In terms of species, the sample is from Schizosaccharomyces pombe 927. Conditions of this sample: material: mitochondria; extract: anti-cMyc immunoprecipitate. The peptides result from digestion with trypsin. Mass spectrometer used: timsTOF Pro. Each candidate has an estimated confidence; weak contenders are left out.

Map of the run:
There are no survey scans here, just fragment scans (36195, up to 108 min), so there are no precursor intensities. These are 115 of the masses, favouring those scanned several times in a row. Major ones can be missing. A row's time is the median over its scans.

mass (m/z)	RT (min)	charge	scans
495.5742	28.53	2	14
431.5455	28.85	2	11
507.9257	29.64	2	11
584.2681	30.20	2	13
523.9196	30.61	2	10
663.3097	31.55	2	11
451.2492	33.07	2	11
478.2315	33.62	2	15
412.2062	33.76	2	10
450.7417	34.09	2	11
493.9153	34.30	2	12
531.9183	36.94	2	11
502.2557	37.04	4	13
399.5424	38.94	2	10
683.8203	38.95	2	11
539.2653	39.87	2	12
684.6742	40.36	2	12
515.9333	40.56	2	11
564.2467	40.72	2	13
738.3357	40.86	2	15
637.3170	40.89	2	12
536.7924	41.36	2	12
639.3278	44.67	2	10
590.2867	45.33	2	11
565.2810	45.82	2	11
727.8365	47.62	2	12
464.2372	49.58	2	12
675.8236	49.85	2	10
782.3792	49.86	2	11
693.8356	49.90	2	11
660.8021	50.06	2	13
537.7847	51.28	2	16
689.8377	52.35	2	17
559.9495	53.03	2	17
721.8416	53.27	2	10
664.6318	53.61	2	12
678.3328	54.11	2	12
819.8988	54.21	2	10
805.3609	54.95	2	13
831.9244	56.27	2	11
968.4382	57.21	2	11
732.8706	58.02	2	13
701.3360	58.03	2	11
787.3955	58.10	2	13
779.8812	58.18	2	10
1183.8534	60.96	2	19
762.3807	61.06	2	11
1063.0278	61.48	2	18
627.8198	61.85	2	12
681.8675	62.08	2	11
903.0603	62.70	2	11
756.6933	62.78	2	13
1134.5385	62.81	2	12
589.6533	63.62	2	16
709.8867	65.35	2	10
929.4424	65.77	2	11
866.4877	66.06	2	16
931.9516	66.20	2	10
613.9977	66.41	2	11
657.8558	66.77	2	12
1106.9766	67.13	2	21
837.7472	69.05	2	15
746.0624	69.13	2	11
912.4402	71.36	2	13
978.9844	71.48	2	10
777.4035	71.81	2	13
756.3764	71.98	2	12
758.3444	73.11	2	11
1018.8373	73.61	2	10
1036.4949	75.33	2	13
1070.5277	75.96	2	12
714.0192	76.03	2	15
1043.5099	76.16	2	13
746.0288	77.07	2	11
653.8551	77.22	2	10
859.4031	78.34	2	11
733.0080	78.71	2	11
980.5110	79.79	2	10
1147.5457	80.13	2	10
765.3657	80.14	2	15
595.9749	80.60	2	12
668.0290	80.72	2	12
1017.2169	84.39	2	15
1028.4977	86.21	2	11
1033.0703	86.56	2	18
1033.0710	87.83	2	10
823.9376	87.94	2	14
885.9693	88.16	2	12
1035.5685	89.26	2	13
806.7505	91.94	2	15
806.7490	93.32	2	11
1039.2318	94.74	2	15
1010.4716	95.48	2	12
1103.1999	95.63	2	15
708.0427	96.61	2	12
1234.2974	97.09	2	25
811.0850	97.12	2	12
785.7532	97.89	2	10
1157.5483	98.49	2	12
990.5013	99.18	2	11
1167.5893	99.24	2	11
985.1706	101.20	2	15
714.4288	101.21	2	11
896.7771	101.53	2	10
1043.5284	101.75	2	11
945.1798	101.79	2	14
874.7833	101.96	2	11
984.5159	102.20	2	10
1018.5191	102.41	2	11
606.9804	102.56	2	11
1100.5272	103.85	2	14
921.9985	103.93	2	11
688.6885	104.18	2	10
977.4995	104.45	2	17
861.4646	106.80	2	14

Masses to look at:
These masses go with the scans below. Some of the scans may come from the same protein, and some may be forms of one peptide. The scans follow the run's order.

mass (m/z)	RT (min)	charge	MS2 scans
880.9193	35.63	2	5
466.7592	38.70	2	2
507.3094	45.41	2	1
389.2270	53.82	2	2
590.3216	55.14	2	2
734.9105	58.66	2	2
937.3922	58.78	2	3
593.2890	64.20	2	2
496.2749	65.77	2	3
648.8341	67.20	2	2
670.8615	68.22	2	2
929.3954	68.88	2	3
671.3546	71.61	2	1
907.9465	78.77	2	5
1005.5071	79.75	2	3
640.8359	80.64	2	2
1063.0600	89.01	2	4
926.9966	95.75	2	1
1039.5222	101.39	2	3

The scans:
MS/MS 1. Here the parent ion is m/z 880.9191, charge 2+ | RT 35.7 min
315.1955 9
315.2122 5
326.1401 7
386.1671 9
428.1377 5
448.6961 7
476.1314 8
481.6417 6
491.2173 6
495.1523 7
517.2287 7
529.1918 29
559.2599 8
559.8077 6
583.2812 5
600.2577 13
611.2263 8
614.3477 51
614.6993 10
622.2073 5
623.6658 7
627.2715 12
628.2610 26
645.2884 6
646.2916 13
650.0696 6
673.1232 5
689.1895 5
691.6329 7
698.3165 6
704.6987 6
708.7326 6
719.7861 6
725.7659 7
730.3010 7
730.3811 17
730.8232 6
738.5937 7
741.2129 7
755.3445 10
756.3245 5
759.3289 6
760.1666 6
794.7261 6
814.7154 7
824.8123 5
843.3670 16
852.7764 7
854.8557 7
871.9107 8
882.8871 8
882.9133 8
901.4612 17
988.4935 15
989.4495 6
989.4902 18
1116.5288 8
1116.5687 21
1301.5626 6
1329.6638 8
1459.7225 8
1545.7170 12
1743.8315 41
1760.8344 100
Fragment assignments: 529.1918 (b5-NH3+), 614.3477 (y6+), 627.2715 (b6-H2O+), 628.2610 (b6-NH3+), 645.2884 (b6+), 755.3445 (b7-H2O+), 756.3245 (b7-NH3+), 871.9107 (precursor-H2O++), 901.4612 (y9+), 988.4935 (y10+), 989.4902 (y10+ isotope), 1116.5687 (y11+), 1329.6638 (y13+), 1545.7170 (y15+), 1760.8344 (precursor+)
Peptide: QSSENVQSATDPTTPAK
Confidence: 90%
Protein: Uncharacterized protein C962.01 (SPCC962.01, O14065)

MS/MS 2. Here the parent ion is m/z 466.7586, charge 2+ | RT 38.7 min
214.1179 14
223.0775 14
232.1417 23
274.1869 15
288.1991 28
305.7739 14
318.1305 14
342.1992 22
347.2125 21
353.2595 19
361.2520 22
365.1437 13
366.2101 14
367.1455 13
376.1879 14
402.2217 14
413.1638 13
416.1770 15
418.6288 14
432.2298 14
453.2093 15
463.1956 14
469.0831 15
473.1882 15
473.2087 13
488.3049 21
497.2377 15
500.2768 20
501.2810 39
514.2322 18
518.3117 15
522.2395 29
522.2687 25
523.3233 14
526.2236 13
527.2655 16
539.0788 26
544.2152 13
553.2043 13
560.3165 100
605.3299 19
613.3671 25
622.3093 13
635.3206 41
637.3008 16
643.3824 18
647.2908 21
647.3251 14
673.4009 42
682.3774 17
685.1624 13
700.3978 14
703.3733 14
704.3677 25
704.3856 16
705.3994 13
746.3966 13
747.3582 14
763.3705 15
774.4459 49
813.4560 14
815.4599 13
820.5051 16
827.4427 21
Fragment assignments: 288.1991 (y2+), 560.3165 (y5+), 673.4009 (y6+), 774.4459 (y7+), 813.4560 (y8-H2O+)
Peptide: TGTINASLR
Confidence: 98%
Protein: Uncharacterized protein C962.01 (SPCC962.01, O14065)

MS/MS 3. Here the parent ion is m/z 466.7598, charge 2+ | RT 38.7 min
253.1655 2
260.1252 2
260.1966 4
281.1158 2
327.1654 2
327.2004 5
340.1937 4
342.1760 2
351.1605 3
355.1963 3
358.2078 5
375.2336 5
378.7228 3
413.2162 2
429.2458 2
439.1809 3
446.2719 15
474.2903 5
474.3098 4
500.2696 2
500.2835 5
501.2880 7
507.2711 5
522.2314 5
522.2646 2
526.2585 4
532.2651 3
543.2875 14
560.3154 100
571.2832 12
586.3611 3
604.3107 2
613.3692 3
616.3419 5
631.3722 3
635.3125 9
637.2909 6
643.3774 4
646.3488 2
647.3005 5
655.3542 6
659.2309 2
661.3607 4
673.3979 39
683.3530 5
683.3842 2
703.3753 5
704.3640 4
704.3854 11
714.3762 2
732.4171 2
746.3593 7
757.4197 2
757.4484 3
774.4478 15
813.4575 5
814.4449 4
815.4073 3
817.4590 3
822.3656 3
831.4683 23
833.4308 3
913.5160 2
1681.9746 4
Same precursor as scan 2 and at about the same time. The peaks in common include scan 2's y5+, y6+ and y7+.
Fragment assignments: 260.1252 (b3+), 355.1963 (b4-H2O+), 358.2078 (y3-NH3+), 375.2336 (y3+), 378.7228 (y7-H2O++), 429.2458 (y4-NH3+), 446.2719 (y4+), 543.2875 (y5-NH3+), 560.3154 (y5+), 673.3979 (y6+), 757.4197 (y7-NH3+), 774.4478 (y7+), 813.4575 (y8-H2O+), 814.4449 (y8-NH3+), 831.4683 (y8+)
Peptide: TGTINASLR
Confidence: 99%
Protein: Uncharacterized protein C962.01 (SPCC962.01, O14065)

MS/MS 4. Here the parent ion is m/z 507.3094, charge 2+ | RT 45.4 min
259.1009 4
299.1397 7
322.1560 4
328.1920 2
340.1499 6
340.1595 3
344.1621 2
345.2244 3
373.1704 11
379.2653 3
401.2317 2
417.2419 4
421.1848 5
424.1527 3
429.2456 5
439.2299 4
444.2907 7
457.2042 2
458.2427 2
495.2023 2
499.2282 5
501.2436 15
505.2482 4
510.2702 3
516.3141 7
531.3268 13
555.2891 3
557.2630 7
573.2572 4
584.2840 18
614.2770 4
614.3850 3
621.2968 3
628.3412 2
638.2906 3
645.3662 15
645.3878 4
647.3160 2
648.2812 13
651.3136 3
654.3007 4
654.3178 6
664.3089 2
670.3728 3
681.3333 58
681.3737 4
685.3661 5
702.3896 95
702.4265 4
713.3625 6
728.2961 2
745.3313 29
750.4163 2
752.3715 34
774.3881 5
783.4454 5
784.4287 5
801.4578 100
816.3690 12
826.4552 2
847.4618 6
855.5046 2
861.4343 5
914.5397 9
Fragment assignments: 259.1009 (internal-GNS), 345.2244 (y3+), 401.2317 (y8++), 444.2907 (y4+), 531.3268 (y5+), 628.3412 (y6-NH3+), 645.3662 (y6+), 685.3661 (y7-NH3+), 702.3896 (y7+), 783.4454 (y8-H2O+), 784.4287 (y8-NH3+), 801.4578 (y8+), 914.5397 (y9+)
Peptide: VIVGNSVVAR
Confidence: 99%
Protein: Uncharacterized protein C962.01 (SPCC962.01, O14065)

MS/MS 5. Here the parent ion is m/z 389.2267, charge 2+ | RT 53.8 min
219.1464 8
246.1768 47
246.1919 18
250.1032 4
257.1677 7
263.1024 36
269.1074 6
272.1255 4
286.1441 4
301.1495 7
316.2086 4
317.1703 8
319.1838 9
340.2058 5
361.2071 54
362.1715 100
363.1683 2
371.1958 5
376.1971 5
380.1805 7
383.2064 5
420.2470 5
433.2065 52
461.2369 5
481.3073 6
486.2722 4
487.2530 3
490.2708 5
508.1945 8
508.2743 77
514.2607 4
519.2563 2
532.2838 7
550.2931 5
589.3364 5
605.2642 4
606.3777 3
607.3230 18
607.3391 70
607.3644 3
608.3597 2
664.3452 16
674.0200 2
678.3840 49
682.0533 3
Fragment assignments: 246.1768 (y2+), 263.1024 (internal-FD), 361.2071 (y3+), 362.1715 (internal-VFD), 433.2065 (internal-AVFD), 461.2369 (internal-VFDV), 490.2708 (y4-H2O+), 508.2743 (y4+), 514.2607 (b5-H2O+), 532.2838 (b5+), 589.3364 (y5-H2O+), 607.3391 (y5+), 678.3840 (y6+)
Peptide: VAVFDVK
Confidence: 85%
Other possibilities: other (15%)
Protein: Uncharacterized protein C962.01 (SPCC962.01, O14065)

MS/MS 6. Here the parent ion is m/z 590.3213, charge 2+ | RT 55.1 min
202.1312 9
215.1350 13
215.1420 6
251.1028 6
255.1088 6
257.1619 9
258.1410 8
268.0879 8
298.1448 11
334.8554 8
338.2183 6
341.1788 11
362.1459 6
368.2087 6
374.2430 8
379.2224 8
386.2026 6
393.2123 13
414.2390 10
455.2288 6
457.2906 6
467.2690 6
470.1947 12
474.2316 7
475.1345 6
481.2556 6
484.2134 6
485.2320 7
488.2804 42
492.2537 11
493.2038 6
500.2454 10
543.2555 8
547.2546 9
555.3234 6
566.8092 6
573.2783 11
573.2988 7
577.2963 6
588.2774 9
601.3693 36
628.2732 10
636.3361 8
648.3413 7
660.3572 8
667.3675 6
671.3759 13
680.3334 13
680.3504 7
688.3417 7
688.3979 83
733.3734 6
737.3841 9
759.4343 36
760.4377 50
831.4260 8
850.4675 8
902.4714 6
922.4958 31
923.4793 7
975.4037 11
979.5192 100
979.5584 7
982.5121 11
Fragment assignments: 257.1619 (y2-H2O+), 258.1410 (b3+), 374.2430 (y3+), 386.2026 (internal-ASIN), 474.2316 (b5-H2O+), 481.2556 (y9-H2O++), 488.2804 (y4+), 492.2537 (b5+), 601.3693 (y5+), 671.3759 (y6-NH3+), 688.3979 (y6+), 759.4343 (y7+), 922.4958 (y8+), 979.5192 (y9+)
Peptide: SLGYASINVQK
Confidence: 99%
Protein: Uncharacterized protein C962.01 (SPCC962.01, O14065)

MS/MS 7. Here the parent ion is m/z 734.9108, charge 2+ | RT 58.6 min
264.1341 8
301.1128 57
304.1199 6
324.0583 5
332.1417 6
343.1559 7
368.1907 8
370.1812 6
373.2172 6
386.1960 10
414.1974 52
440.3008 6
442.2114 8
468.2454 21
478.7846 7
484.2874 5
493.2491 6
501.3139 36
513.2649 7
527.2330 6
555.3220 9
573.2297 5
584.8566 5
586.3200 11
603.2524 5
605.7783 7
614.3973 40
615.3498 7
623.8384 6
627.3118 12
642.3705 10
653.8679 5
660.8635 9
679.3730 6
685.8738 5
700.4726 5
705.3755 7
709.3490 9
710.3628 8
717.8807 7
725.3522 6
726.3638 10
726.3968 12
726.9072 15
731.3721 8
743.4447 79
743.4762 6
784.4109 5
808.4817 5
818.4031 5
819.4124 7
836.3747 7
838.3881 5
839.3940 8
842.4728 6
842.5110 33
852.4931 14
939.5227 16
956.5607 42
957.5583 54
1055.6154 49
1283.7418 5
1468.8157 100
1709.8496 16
Fragment assignments: 301.1128 (b3+), 414.1974 (b4+), 478.7846 (y8++), 484.2874 (y4-NH3+), 501.3139 (y4+), 513.2649 (b5+), 584.8566 (y10++), 614.3973 (y5+), 627.3118 (b6+), 642.3705 (y11++), 709.3490 (b7-NH3+), 726.3638 (b7+), 726.3968 (precursor-NH3++), 743.4447 (y6+), 838.3881 (b8-NH3+), 842.5110 (y7+), 939.5227 (y8-NH3+), 956.5607 (y8+), 1055.6154 (y9+), 1283.7418 (y11+), 1468.8157 (precursor+)
Peptide: ANDLVNVELPTRK
Confidence: 99%
Protein: Uncharacterized protein C962.01 (SPCC962.01, O14065)

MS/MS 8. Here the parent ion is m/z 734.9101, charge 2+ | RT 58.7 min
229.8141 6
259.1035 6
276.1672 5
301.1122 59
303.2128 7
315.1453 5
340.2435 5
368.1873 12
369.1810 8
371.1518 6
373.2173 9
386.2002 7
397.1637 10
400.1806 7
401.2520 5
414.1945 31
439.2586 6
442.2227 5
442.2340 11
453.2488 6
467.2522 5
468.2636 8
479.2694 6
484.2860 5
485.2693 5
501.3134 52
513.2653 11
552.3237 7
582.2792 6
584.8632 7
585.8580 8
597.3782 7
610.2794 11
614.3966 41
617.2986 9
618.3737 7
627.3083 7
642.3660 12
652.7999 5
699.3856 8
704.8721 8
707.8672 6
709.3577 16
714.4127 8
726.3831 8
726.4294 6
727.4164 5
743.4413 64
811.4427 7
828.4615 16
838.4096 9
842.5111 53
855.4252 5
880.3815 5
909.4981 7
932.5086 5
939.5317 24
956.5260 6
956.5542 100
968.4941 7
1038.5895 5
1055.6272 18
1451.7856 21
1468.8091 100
The same precursor as scan 7 and at about the same time. The peaks in common include that scan's y4+, y5+, y6+, y7+, y8+, y9+, y10++ and y11++.
Fragment assignments: 301.1122 (b3+), 303.2128 (y2+), 386.2002 (a4+), 414.1945 (b4+), 484.2860 (y4-NH3+), 485.2693 (a5+), 501.3134 (y4+), 513.2653 (b5+), 584.8632 (y10++), 597.3782 (y5-NH3+), 610.2794 (b6-NH3+), 614.3966 (y5+), 627.3083 (b6+), 642.3660 (y11++), 699.3856 (y12++), 709.3577 (b7-NH3+), 726.3831 (b7+), 743.4413 (y6+), 838.4096 (b8-NH3+), 842.5111 (y7+), 855.4252 (b8+), 939.5317 (y8-NH3+), 956.5542 (y8+), 968.4941 (b9+), 1038.5895 (y9-NH3+), 1055.6272 (y9+), 1468.8091 (precursor+)
Peptide: ANDLVNVELPTRK
Confidence: 99%
Protein: Uncharacterized protein C962.01 (SPCC962.01, O14065)

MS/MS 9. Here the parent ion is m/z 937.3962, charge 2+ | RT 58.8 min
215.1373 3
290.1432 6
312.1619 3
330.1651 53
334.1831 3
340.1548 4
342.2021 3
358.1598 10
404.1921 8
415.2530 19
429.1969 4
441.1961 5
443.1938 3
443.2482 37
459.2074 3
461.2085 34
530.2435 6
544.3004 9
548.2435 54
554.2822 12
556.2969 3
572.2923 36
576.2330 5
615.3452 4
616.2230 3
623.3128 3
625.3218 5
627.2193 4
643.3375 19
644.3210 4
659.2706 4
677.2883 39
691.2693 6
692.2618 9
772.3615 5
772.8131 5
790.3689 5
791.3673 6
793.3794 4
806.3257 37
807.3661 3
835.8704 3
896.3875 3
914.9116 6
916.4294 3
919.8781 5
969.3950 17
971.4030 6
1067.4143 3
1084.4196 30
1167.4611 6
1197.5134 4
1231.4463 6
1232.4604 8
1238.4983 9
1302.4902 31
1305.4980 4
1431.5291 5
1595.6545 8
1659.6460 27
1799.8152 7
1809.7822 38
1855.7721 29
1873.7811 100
Fragment assignments: 215.1373 (b2+), 290.1432 (y2+), 330.1651 (b3+), 342.2021 (internal-IDL), 358.1598 (internal-DLE), 404.1921 (y3+), 415.2530 (a4+), 429.1969 (internal-DLEA), 443.1938 (y4-H2O+), 443.2482 (b4+), 461.2085 (y4+), 544.3004 (a5+), 548.2435 (y5+), 554.2822 (b5-H2O+), 572.2923 (b5+), 616.2230 (y10++), 625.3218 (b6-H2O+), 643.3375 (b6+), 659.2706 (y6-H2O+), 677.2883 (y6+), 772.3615 (b7-H2O+), 772.8131 (y13++), 790.3689 (b7+), 806.3257 (y7+), 969.3950 (y8+), 1084.4196 (y9+), 1167.4611 (y10-CH4SO+), 1197.5134 (b10+), 1231.4463 (y10+), 1232.4604 (y10+ isotope), 1238.4983 (y11-CH4SO+), 1302.4902 (y11+), 1431.5291 (y12+), 1595.6545 (y14-CH4SO+), 1659.6460 (y14+), 1873.7811 (precursor+)
Peptide: TIDLEAM(+15.99)DYEESGNDR
Confidence: 99%
Protein: Uncharacterized protein C962.01 (SPCC962.01, O14065)

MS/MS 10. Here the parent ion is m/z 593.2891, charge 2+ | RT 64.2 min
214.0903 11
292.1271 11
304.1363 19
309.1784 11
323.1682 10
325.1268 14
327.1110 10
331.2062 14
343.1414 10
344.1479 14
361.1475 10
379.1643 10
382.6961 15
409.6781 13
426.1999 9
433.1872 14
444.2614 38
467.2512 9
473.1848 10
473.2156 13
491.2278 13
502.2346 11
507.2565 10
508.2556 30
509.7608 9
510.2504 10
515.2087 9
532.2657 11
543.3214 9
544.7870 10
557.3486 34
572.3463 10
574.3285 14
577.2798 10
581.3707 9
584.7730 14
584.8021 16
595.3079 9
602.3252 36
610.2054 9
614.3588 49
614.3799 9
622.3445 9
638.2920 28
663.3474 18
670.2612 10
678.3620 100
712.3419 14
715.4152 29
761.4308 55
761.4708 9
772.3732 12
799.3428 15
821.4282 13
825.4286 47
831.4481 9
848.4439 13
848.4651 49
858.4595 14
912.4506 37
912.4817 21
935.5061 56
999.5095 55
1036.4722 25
Fragment assignments: 292.1271 (internal-SFG), 343.1414 (b3-H2O+), 361.1475 (b3+), 379.1643 (internal-SSFG), 491.2278 (y4-NH3+), 508.2556 (y4+), 584.7730 (precursor-NH3++), 614.3588 (y6-CH4SO+), 678.3620 (y6+), 761.4308 (y7-CH4SO+), 825.4286 (y7+), 848.4651 (y8-CH4SO+), 912.4506 (y8+), 999.5095 (y9+)
Peptide: WSSFGISM(+15.99)VR
Confidence: 99%
Protein: Uncharacterized protein C962.01 (SPCC962.01, O14065)

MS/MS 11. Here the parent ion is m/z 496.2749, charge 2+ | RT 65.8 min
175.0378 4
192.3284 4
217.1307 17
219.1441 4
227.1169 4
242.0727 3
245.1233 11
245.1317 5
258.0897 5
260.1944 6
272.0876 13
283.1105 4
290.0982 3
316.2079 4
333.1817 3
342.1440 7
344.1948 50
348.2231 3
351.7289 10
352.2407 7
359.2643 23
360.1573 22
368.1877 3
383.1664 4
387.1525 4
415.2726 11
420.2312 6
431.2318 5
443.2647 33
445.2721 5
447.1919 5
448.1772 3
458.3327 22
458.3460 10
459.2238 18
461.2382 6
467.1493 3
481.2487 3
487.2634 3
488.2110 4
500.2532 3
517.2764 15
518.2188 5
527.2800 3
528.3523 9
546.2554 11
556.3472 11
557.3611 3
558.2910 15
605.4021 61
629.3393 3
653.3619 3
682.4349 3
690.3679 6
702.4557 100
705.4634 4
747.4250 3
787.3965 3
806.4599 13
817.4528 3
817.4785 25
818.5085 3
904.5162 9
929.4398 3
Fragment assignments: 260.1944 (y2+), 272.0876 (b3-H2O+), 290.0982 (b3+), 344.1948 (internal-PFV), 351.7289 (y6++), 359.2643 (y3+), 360.1573 (internal-DPF), 387.1525 (b4+), 443.2647 (internal-PFVV), 458.3327 (y4+), 459.2238 (internal-DPFV), 487.2634 (precursor-H2O++), 556.3472 (internal-PFVVL), 605.4021 (y5+), 702.4557 (y6+), 817.4785 (y7+), 904.5162 (y8+)
Peptide: SSDPFVVLK
Confidence: 99%
Protein: Uncharacterized protein C962.01 (SPCC962.01, O14065)

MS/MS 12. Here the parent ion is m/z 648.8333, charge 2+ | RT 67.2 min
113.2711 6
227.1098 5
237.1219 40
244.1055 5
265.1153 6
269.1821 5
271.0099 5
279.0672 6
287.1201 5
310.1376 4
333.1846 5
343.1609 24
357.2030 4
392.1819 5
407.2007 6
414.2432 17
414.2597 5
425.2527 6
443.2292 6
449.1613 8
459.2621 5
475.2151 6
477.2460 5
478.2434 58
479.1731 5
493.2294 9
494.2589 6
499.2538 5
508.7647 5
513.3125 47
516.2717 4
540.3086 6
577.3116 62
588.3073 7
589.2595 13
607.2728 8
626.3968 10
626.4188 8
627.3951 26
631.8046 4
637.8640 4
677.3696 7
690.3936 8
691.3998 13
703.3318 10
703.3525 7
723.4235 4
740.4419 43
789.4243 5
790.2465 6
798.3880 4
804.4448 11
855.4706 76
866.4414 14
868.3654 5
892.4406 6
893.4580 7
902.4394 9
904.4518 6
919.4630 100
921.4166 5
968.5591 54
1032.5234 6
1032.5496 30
Fragment assignments: 237.1219 (a2+), 265.1153 (b2+), 343.1609 (internal-IDN), 392.1819 (internal-YID), 414.2432 (y4-CH4SO+), 475.2151 (b4-H2O+), 478.2434 (y4+), 493.2294 (b4+), 513.3125 (y5-CH4SO+), 577.3116 (y5+), 589.2595 (b5-H2O+), 607.2728 (b5+), 626.3968 (y6-CH4SO+), 690.3936 (y6+), 703.3318 (b6-NH3+), 740.4419 (y7-CH4SO+), 804.4448 (y7+), 855.4706 (y8-CH4SO+), 902.4394 (y8-NH3+), 919.4630 (y8+), 1032.5496 (y9+)
Peptide: TYIDNLVGVM(+15.99)R
Confidence: 99%
Protein: Uncharacterized protein C962.01 (SPCC962.01, O14065)

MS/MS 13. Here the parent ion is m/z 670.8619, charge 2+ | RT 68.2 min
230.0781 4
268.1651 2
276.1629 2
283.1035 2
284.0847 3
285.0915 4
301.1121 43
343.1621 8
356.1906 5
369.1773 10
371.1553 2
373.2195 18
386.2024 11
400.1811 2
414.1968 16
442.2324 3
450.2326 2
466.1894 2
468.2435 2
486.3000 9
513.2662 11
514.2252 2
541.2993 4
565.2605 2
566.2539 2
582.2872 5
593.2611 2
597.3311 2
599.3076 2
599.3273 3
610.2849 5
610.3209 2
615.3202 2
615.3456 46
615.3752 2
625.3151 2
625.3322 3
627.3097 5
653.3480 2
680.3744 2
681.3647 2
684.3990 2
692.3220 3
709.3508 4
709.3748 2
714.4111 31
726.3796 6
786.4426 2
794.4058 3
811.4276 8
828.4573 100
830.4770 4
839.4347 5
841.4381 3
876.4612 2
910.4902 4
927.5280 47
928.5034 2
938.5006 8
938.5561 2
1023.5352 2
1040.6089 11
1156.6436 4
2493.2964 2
Relative to scan 8, the neutral mass is about 128.10 Da lighter. The peaks in common include that scan's b3+, b4+, b5+, b6+ and b7+. Moved by the same mass: scan 8's y4+ to 373.2195 (y3+ here), y5+ to 486.3000 (y4+ here), y6+ to 615.3456 (y5+ here), y7+ to 714.4111 (y6+ here), y8+ to 828.4573 (y7+ here).
Fragment assignments: 230.0781 (internal-ND), 276.1629 (y2+), 283.1035 (b3-H2O+), 284.0847 (b3-NH3+), 301.1121 (b3+), 343.1621 (internal-NDL), 356.1906 (y3-NH3+), 373.2195 (y3+), 386.2024 (a4+), 414.1968 (b4+), 442.2324 (internal-NDLV), 486.3000 (y4+), 513.2662 (b5+), 597.3311 (y5-H2O+), 610.2849 (b6-NH3+), 615.3456 (y5+), 627.3097 (b6+), 709.3508 (b7-NH3+), 714.4111 (y6+), 726.3796 (b7+), 811.4276 (y7-NH3+), 828.4573 (y7+), 910.4902 (y8-NH3+), 927.5280 (y8+), 1040.6089 (y9+)
Peptide: ANDLVNVELPTR
Confidence: 99%
Protein: Uncharacterized protein C962.01 (SPCC962.01, O14065)

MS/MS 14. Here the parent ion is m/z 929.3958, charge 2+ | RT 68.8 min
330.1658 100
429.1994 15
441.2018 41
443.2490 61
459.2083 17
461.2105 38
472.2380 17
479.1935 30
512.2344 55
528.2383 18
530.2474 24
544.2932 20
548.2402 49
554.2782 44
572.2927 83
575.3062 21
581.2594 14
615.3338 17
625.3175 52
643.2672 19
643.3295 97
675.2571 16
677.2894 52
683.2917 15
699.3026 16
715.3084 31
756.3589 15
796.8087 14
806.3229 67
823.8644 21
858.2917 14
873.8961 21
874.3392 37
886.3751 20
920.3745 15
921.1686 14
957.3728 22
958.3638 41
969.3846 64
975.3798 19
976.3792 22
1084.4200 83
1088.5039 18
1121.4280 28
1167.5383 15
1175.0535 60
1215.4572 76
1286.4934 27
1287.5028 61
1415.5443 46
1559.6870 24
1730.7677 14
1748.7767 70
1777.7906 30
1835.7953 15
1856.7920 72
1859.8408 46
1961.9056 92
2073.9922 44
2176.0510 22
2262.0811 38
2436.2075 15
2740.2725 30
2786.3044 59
Against scan 9, the neutral mass is about 16.00 Da lighter. The peaks in common include that scan's b5+, b6+, y4+, y5+, y6+, y7+, y8+ and y9+. Shifted by that mass: scan 9's y10+ to 1215.4572, y11+ to 1286.4934, y12+ to 1415.5443.
Fragment assignments: 330.1658 (b3+), 429.1994 (internal-DLEA), 443.2490 (b4+), 461.2105 (y4+), 544.2932 (a5+), 548.2402 (y5+), 554.2782 (b5-H2O+), 572.2927 (b5+), 615.3338 (a6+), 625.3175 (b6-H2O+), 643.3295 (b6+), 677.2894 (y6+), 756.3589 (b7-H2O+), 806.3229 (y7+), 969.3846 (y8+), 1084.4200 (y9+), 1215.4572 (y10+), 1286.4934 (y11+), 1415.5443 (y12+)
Peptide: TIDLEAMDYEESGNDR
Confidence: 99%
Protein: Uncharacterized protein C962.01 (SPCC962.01, O14065)

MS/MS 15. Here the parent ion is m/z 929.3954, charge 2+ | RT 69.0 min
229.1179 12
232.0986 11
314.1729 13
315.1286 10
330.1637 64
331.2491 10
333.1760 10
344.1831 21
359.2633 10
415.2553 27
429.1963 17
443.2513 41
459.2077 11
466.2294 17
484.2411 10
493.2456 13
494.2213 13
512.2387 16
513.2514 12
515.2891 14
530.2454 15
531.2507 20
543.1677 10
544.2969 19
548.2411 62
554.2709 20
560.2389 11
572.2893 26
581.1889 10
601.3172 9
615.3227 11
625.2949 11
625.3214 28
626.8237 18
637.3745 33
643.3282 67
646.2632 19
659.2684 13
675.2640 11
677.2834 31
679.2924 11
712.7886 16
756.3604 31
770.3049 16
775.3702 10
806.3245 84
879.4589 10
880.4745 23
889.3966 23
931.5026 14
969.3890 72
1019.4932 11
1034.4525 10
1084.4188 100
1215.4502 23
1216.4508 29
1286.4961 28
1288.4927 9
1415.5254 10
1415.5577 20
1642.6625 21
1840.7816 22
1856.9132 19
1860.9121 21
Same precursor as scan 14 and at about the same time. The peaks in common include that scan's y5+, y6+, y7+, y8+, y9+, y10+, y11+ and y12+.
Fragment assignments: 229.1179 (internal-ID), 314.1729 (internal-LEA), 330.1637 (b3+), 415.2553 (a4+), 429.1963 (internal-DLEA), 443.2513 (b4+), 544.2969 (a5+), 548.2411 (y5+), 572.2893 (b5+), 625.3214 (b6-H2O+), 643.3282 (b6+), 659.2684 (y6-H2O+), 677.2834 (y6+), 756.3604 (b7-H2O+), 806.3245 (y7+), 889.3966 (b8+), 969.3890 (y8+), 1034.4525 (b9-H2O+), 1084.4188 (y9+), 1215.4502 (y10+), 1216.4508 (y10+ isotope), 1286.4961 (y11+), 1415.5254 (y12+)
Peptide: TIDLEAMDYEESGNDR
Confidence: 99%
Protein: Uncharacterized protein C962.01 (SPCC962.01, O14065)

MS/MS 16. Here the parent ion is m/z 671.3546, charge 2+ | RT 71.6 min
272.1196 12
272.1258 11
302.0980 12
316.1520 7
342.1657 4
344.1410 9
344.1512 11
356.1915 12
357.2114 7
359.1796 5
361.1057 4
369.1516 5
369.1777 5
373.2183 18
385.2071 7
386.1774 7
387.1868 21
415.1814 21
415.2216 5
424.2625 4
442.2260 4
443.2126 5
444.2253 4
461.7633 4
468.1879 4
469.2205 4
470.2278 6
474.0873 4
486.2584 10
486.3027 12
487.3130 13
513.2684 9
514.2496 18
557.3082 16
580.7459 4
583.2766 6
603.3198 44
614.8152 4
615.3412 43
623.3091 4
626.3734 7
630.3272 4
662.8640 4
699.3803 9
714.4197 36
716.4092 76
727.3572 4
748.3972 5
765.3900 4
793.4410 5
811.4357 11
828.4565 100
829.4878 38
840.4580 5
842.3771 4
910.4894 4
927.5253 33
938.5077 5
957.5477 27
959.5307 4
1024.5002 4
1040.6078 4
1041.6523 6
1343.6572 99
Against scan 13, this peptide measures about 0.99 Da heavier. Shared peaks include that scan's y3+, y4+, y5+, y6+, y7+, y8+ and y9+. Shifted by that mass: scan 13's b3+ to 302.0980, b4+ to 415.1814, b5+ to 514.2496, b7+ to 727.3572.
Fragment assignments: 302.0980 (b3+), 356.1915 (y3-NH3+), 373.2183 (y3+), 387.1868 (a4+), 415.1814 (b4+), 442.2260 (internal-DLVN), 443.2126 (internal-N(+0.98)DLV), 486.2584 (a5+), 486.3027 (y4+), 514.2496 (b5+), 615.3412 (y5+), 714.4197 (y6+), 727.3572 (b7+), 811.4357 (y7-NH3+), 828.4565 (y7+), 910.4894 (y8-NH3+), 927.5253 (y8+), 1040.6078 (y9+)
Peptide: AN(+0.98)DLVNVELPTR
Confidence: 98%
Protein: Uncharacterized protein C962.01 (SPCC962.01, O14065)

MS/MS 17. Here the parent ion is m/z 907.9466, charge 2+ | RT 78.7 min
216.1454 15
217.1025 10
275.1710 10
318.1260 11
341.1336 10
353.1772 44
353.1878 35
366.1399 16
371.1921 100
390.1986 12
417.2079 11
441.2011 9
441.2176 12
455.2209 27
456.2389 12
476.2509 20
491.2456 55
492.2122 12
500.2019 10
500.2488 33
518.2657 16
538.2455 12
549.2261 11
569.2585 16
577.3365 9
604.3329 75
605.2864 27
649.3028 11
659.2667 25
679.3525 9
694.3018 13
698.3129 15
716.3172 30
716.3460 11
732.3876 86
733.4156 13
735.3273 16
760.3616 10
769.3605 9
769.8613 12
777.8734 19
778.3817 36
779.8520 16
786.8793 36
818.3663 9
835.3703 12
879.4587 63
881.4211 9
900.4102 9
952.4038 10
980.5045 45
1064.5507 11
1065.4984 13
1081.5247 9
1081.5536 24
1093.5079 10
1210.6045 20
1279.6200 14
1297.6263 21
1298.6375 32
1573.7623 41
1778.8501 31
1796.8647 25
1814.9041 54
Fragment assignments: 275.1710 (y3+), 371.1921 (b3+), 390.1986 (y4+), 476.2509 (internal-LQFS), 491.2456 (y5+), 492.2122 (internal-QFSE), 500.2488 (b4-H2O+), 518.2657 (b4+), 604.3329 (y6+), 605.2864 (b5+), 732.3876 (y7+), 777.8734 (y14-H2O++), 786.8793 (y14++), 879.4587 (y8+), 980.5045 (y9+), 1081.5536 (y10+), 1210.6045 (y11+), 1279.6200 (y12-H2O+), 1297.6263 (y12+), 1298.6375 (y12+ isotope)
Peptide: ELQFSETTFQLTDGAK
Confidence: 99%
Protein: Uncharacterized protein C962.01 (SPCC962.01, O14065)

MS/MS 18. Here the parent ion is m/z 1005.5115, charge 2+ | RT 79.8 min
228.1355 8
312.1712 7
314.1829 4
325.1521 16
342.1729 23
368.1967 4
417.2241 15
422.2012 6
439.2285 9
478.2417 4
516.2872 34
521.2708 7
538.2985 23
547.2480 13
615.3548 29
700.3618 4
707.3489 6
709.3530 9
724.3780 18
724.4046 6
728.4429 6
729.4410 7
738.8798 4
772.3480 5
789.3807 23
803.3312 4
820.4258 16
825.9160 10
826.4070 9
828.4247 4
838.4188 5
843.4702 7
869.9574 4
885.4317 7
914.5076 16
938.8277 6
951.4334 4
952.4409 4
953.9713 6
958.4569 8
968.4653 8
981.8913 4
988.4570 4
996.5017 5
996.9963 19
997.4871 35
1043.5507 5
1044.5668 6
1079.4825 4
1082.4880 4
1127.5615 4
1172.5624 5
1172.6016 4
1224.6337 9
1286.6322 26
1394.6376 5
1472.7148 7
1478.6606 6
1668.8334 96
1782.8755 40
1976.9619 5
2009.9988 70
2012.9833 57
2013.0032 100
Fragment assignments: 228.1355 (b2+), 314.1829 (a3+), 325.1521 (b3-NH3+), 342.1729 (b3+), 417.2241 (y3+), 422.2012 (b4-NH3+), 439.2285 (b4+), 516.2872 (y4+), 521.2708 (b5-NH3+), 538.2985 (b5+), 615.3548 (y5+), 707.3489 (b6-NH3+), 724.3780 (b6+), 728.4429 (y6+), 825.9160 (y14-H2O++), 826.4070 (y14-NH3++), 838.4188 (b7+), 843.4702 (y7+), 914.5076 (y8+), 996.5017 (precursor-H2O++), 996.9963 (precursor-NH3++), 1043.5507 (y9+), 1079.4825 (b9-NH3+), 1172.6016 (y10+), 1286.6322 (y11+), 1472.7148 (y12+), 1668.8334 (y14+), 1782.8755 (y15+), 2009.9988 (precursor+)
Peptide: NLNPVWNEEADIVVQNR
Confidence: 99%
Protein: Uncharacterized protein C962.01 (SPCC962.01, O14065)

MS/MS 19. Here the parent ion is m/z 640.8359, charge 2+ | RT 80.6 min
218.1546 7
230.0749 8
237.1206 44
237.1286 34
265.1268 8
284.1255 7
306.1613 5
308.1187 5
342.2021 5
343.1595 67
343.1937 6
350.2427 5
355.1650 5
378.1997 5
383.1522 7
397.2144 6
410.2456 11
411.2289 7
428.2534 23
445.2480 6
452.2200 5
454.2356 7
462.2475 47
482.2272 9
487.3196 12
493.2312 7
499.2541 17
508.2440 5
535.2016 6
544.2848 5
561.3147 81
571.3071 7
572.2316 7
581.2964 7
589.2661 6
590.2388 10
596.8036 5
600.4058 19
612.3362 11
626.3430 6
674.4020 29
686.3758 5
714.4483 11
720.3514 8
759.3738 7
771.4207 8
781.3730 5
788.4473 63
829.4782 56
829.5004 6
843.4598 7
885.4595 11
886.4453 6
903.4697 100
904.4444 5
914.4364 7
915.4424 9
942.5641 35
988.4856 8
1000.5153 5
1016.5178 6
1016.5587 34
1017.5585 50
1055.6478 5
Against scan 12, the neutral mass is about 15.99 Da lighter. Shared peaks include that scan's b4+. Moved by the same mass: that scan's y4+ to 462.2475, y5+ to 561.3147, y6+ to 674.4020, y7+ to 788.4473, y8+ to 903.4697.
Fragment assignments: 230.0749 (internal-DN), 237.1206 (a2+), 306.1613 (y2+), 343.1595 (internal-IDN), 378.1997 (b3+), 462.2475 (y4+), 493.2312 (b4+), 544.2848 (y5-NH3+), 561.3147 (y5+), 581.2964 (y10-H2O++), 589.2661 (b5-H2O+), 590.2388 (b5-NH3+), 674.4020 (y6+), 720.3514 (b6+), 771.4207 (y7-NH3+), 788.4473 (y7+), 885.4595 (y8-H2O+), 886.4453 (y8-NH3+), 903.4697 (y8+), 1016.5587 (y9+)
Peptide: TYIDNLVGVMR
Confidence: 99%
Protein: Uncharacterized protein C962.01 (SPCC962.01, O14065)

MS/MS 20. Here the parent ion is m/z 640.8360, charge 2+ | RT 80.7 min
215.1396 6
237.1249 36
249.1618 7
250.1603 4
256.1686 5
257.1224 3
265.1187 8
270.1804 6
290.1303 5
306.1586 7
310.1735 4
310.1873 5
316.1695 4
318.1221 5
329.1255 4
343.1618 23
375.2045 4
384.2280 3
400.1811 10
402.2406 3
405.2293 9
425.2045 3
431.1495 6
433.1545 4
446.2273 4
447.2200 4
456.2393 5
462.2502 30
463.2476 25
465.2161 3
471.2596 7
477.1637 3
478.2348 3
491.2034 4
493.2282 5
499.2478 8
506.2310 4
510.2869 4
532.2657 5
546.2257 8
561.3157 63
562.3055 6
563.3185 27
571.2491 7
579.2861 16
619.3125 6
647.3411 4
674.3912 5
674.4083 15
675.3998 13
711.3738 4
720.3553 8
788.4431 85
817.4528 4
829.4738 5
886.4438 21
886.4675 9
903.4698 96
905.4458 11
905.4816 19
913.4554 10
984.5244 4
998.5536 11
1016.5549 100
The same precursor as scan 19 and at about the same time. Shared peaks include scan 19's b4+, b6+, y2+, y4+, y5+, y7+, y8+ and y9+.
Fragment assignments: 237.1249 (a2+), 265.1187 (b2+), 270.1804 (internal-LVG), 306.1586 (y2+), 343.1618 (internal-IDN), 405.2293 (y3+), 462.2502 (y4+), 493.2282 (b4+), 561.3157 (y5+), 720.3553 (b6+), 788.4431 (y7+), 886.4438 (y8-NH3+), 903.4698 (y8+), 1016.5549 (y9+)
Peptide: TYIDNLVGVMR
Confidence: 99%
Protein: Uncharacterized protein C962.01 (SPCC962.01, O14065)

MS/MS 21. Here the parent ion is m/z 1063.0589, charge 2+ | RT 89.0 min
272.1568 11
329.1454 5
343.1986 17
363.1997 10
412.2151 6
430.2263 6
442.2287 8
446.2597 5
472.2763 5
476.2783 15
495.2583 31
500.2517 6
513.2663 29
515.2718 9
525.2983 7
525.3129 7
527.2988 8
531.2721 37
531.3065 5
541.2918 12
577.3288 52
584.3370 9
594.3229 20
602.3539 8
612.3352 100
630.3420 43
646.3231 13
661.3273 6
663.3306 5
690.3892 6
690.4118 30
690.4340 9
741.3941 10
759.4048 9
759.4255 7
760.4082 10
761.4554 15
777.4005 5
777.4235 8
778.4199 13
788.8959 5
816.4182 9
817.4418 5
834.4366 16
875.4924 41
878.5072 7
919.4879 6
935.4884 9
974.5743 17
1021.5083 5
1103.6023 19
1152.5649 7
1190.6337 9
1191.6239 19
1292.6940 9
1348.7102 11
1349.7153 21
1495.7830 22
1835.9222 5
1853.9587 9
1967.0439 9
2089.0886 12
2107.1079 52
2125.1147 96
Fragment assignments: 272.1568 (b3+), 343.1986 (b4+), 363.1997 (y3+), 412.2151 (b5-H2O+), 430.2263 (b5+), 476.2783 (y4+), 513.2663 (b6-H2O+), 531.2721 (b6+), 577.3288 (y5+), 602.3539 (a7+), 612.3352 (b7-H2O+), 630.3420 (b7+), 690.4118 (y6+), 759.4048 (b8-H2O+), 761.4554 (y7+), 777.4235 (b8+), 816.4182 (b9-H2O+), 834.4366 (b9+), 875.4924 (y8+), 935.4884 (b10+), 974.5743 (y9+), 1103.6023 (y10+), 1190.6337 (y11+), 1348.7102 (y13+), 1495.7830 (y14+), 1835.9222 (y18-H2O+), 1853.9587 (y18+), 1967.0439 (y19+), 2125.1147 (precursor+)
Peptide: SALASTVFGTSEVNALTLTSR
Confidence: 99%
Protein: Uncharacterized protein C962.01 (SPCC962.01, O14065)

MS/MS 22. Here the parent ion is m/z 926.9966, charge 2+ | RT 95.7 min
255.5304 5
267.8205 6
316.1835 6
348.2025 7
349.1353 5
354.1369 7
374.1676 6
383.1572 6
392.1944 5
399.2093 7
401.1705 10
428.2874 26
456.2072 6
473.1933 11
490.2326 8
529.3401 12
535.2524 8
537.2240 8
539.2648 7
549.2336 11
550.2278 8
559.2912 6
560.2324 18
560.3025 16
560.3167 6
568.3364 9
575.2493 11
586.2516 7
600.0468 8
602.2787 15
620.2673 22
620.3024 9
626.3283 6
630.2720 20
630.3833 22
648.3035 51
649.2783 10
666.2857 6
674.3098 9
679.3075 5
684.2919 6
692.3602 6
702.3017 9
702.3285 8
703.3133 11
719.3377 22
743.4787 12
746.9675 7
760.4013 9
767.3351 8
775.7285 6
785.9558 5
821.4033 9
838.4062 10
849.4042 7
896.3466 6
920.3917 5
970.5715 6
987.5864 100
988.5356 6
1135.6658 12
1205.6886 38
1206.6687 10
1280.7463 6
Fragment assignments: 392.1944 (internal-FPF), 428.2874 (y4+), 529.3401 (y5+), 560.2324 (b5-NH3+), 620.3024 (a6+), 630.3833 (y6+), 648.3035 (b6+), 702.3017 (b7-NH3+), 719.3377 (b7+), 743.4787 (y7+), 970.5715 (y9-NH3+), 987.5864 (y9+), 1205.6886 (y11+)
Peptide: VFTDNAAFPFITTPIAK
Confidence: 90%
Protein: Uncharacterized protein C962.01 (SPCC962.01, O14065)

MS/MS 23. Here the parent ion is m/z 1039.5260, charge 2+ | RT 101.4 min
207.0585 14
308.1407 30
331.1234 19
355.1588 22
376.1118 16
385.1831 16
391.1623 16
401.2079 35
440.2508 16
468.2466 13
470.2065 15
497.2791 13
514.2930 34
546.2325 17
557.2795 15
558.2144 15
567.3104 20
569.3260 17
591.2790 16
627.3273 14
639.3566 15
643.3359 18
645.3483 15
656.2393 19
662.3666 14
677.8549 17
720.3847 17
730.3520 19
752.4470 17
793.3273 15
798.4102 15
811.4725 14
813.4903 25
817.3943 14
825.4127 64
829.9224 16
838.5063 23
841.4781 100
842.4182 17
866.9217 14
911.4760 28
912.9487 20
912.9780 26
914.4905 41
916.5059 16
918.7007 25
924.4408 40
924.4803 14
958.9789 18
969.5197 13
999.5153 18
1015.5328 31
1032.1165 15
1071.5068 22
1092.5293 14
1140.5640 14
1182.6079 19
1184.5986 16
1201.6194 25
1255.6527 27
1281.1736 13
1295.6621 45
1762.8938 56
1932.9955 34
Fragment assignments: 401.2079 (b4+), 514.2930 (b5+), 643.3359 (b6+), 914.4905 (y8+), 1015.5328 (y9+), 1184.5986 (y10-NH3+), 1201.6194 (y10+)
Peptide: ATIDIESFWTPVDVVEEK
Confidence: 90%
Protein: Uncharacterized protein C962.01 (SPCC962.01, O14065)

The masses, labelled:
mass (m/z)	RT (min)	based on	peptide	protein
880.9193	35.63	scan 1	QSSENVQSATDPTTPAK	SPCC962.01
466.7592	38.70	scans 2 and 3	TGTINASLR	SPCC962.01
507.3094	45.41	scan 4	VIVGNSVVAR	SPCC962.01
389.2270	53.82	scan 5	VAVFDVK	SPCC962.01
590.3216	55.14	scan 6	SLGYASINVQK	SPCC962.01
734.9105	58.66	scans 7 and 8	ANDLVNVELPTRK	SPCC962.01
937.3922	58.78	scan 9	TIDLEAM(+15.99)DYEESGNDR	SPCC962.01
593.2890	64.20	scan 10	WSSFGISM(+15.99)VR	SPCC962.01
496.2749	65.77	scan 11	SSDPFVVLK	SPCC962.01
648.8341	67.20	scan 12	TYIDNLVGVM(+15.99)R	SPCC962.01
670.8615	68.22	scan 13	ANDLVNVELPTR	SPCC962.01
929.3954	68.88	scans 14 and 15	TIDLEAMDYEESGNDR	SPCC962.01
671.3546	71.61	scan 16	AN(+0.98)DLVNVELPTR	SPCC962.01
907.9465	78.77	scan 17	ELQFSETTFQLTDGAK	SPCC962.01
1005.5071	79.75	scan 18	NLNPVWNEEADIVVQNR	SPCC962.01
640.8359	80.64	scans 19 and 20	TYIDNLVGVMR	SPCC962.01
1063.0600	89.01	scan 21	SALASTVFGTSEVNALTLTSR	SPCC962.01
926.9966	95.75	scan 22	VFTDNAAFPFITTPIAK	SPCC962.01
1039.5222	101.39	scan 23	ATIDIESFWTPVDVVEEK	SPCC962.01

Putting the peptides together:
- Scans 1, 2, 3, 4, 5, 6, 7, 8, 9, 10, 11, 12, 13, 14, 15, 16, 17, 18, 19, 20, 21, 22 and 23: 16 peptides of Uncharacterized protein C962.01 (SPCC962.01, O14065). These scans cover residues 691-697, 729-746, 750-760, 766-778, 785-794, 820-846, 857-877, 906-922, 969-985, 991-1016, 1097-1105, 1120-1136 and 1183-1191 of its 1429 residues.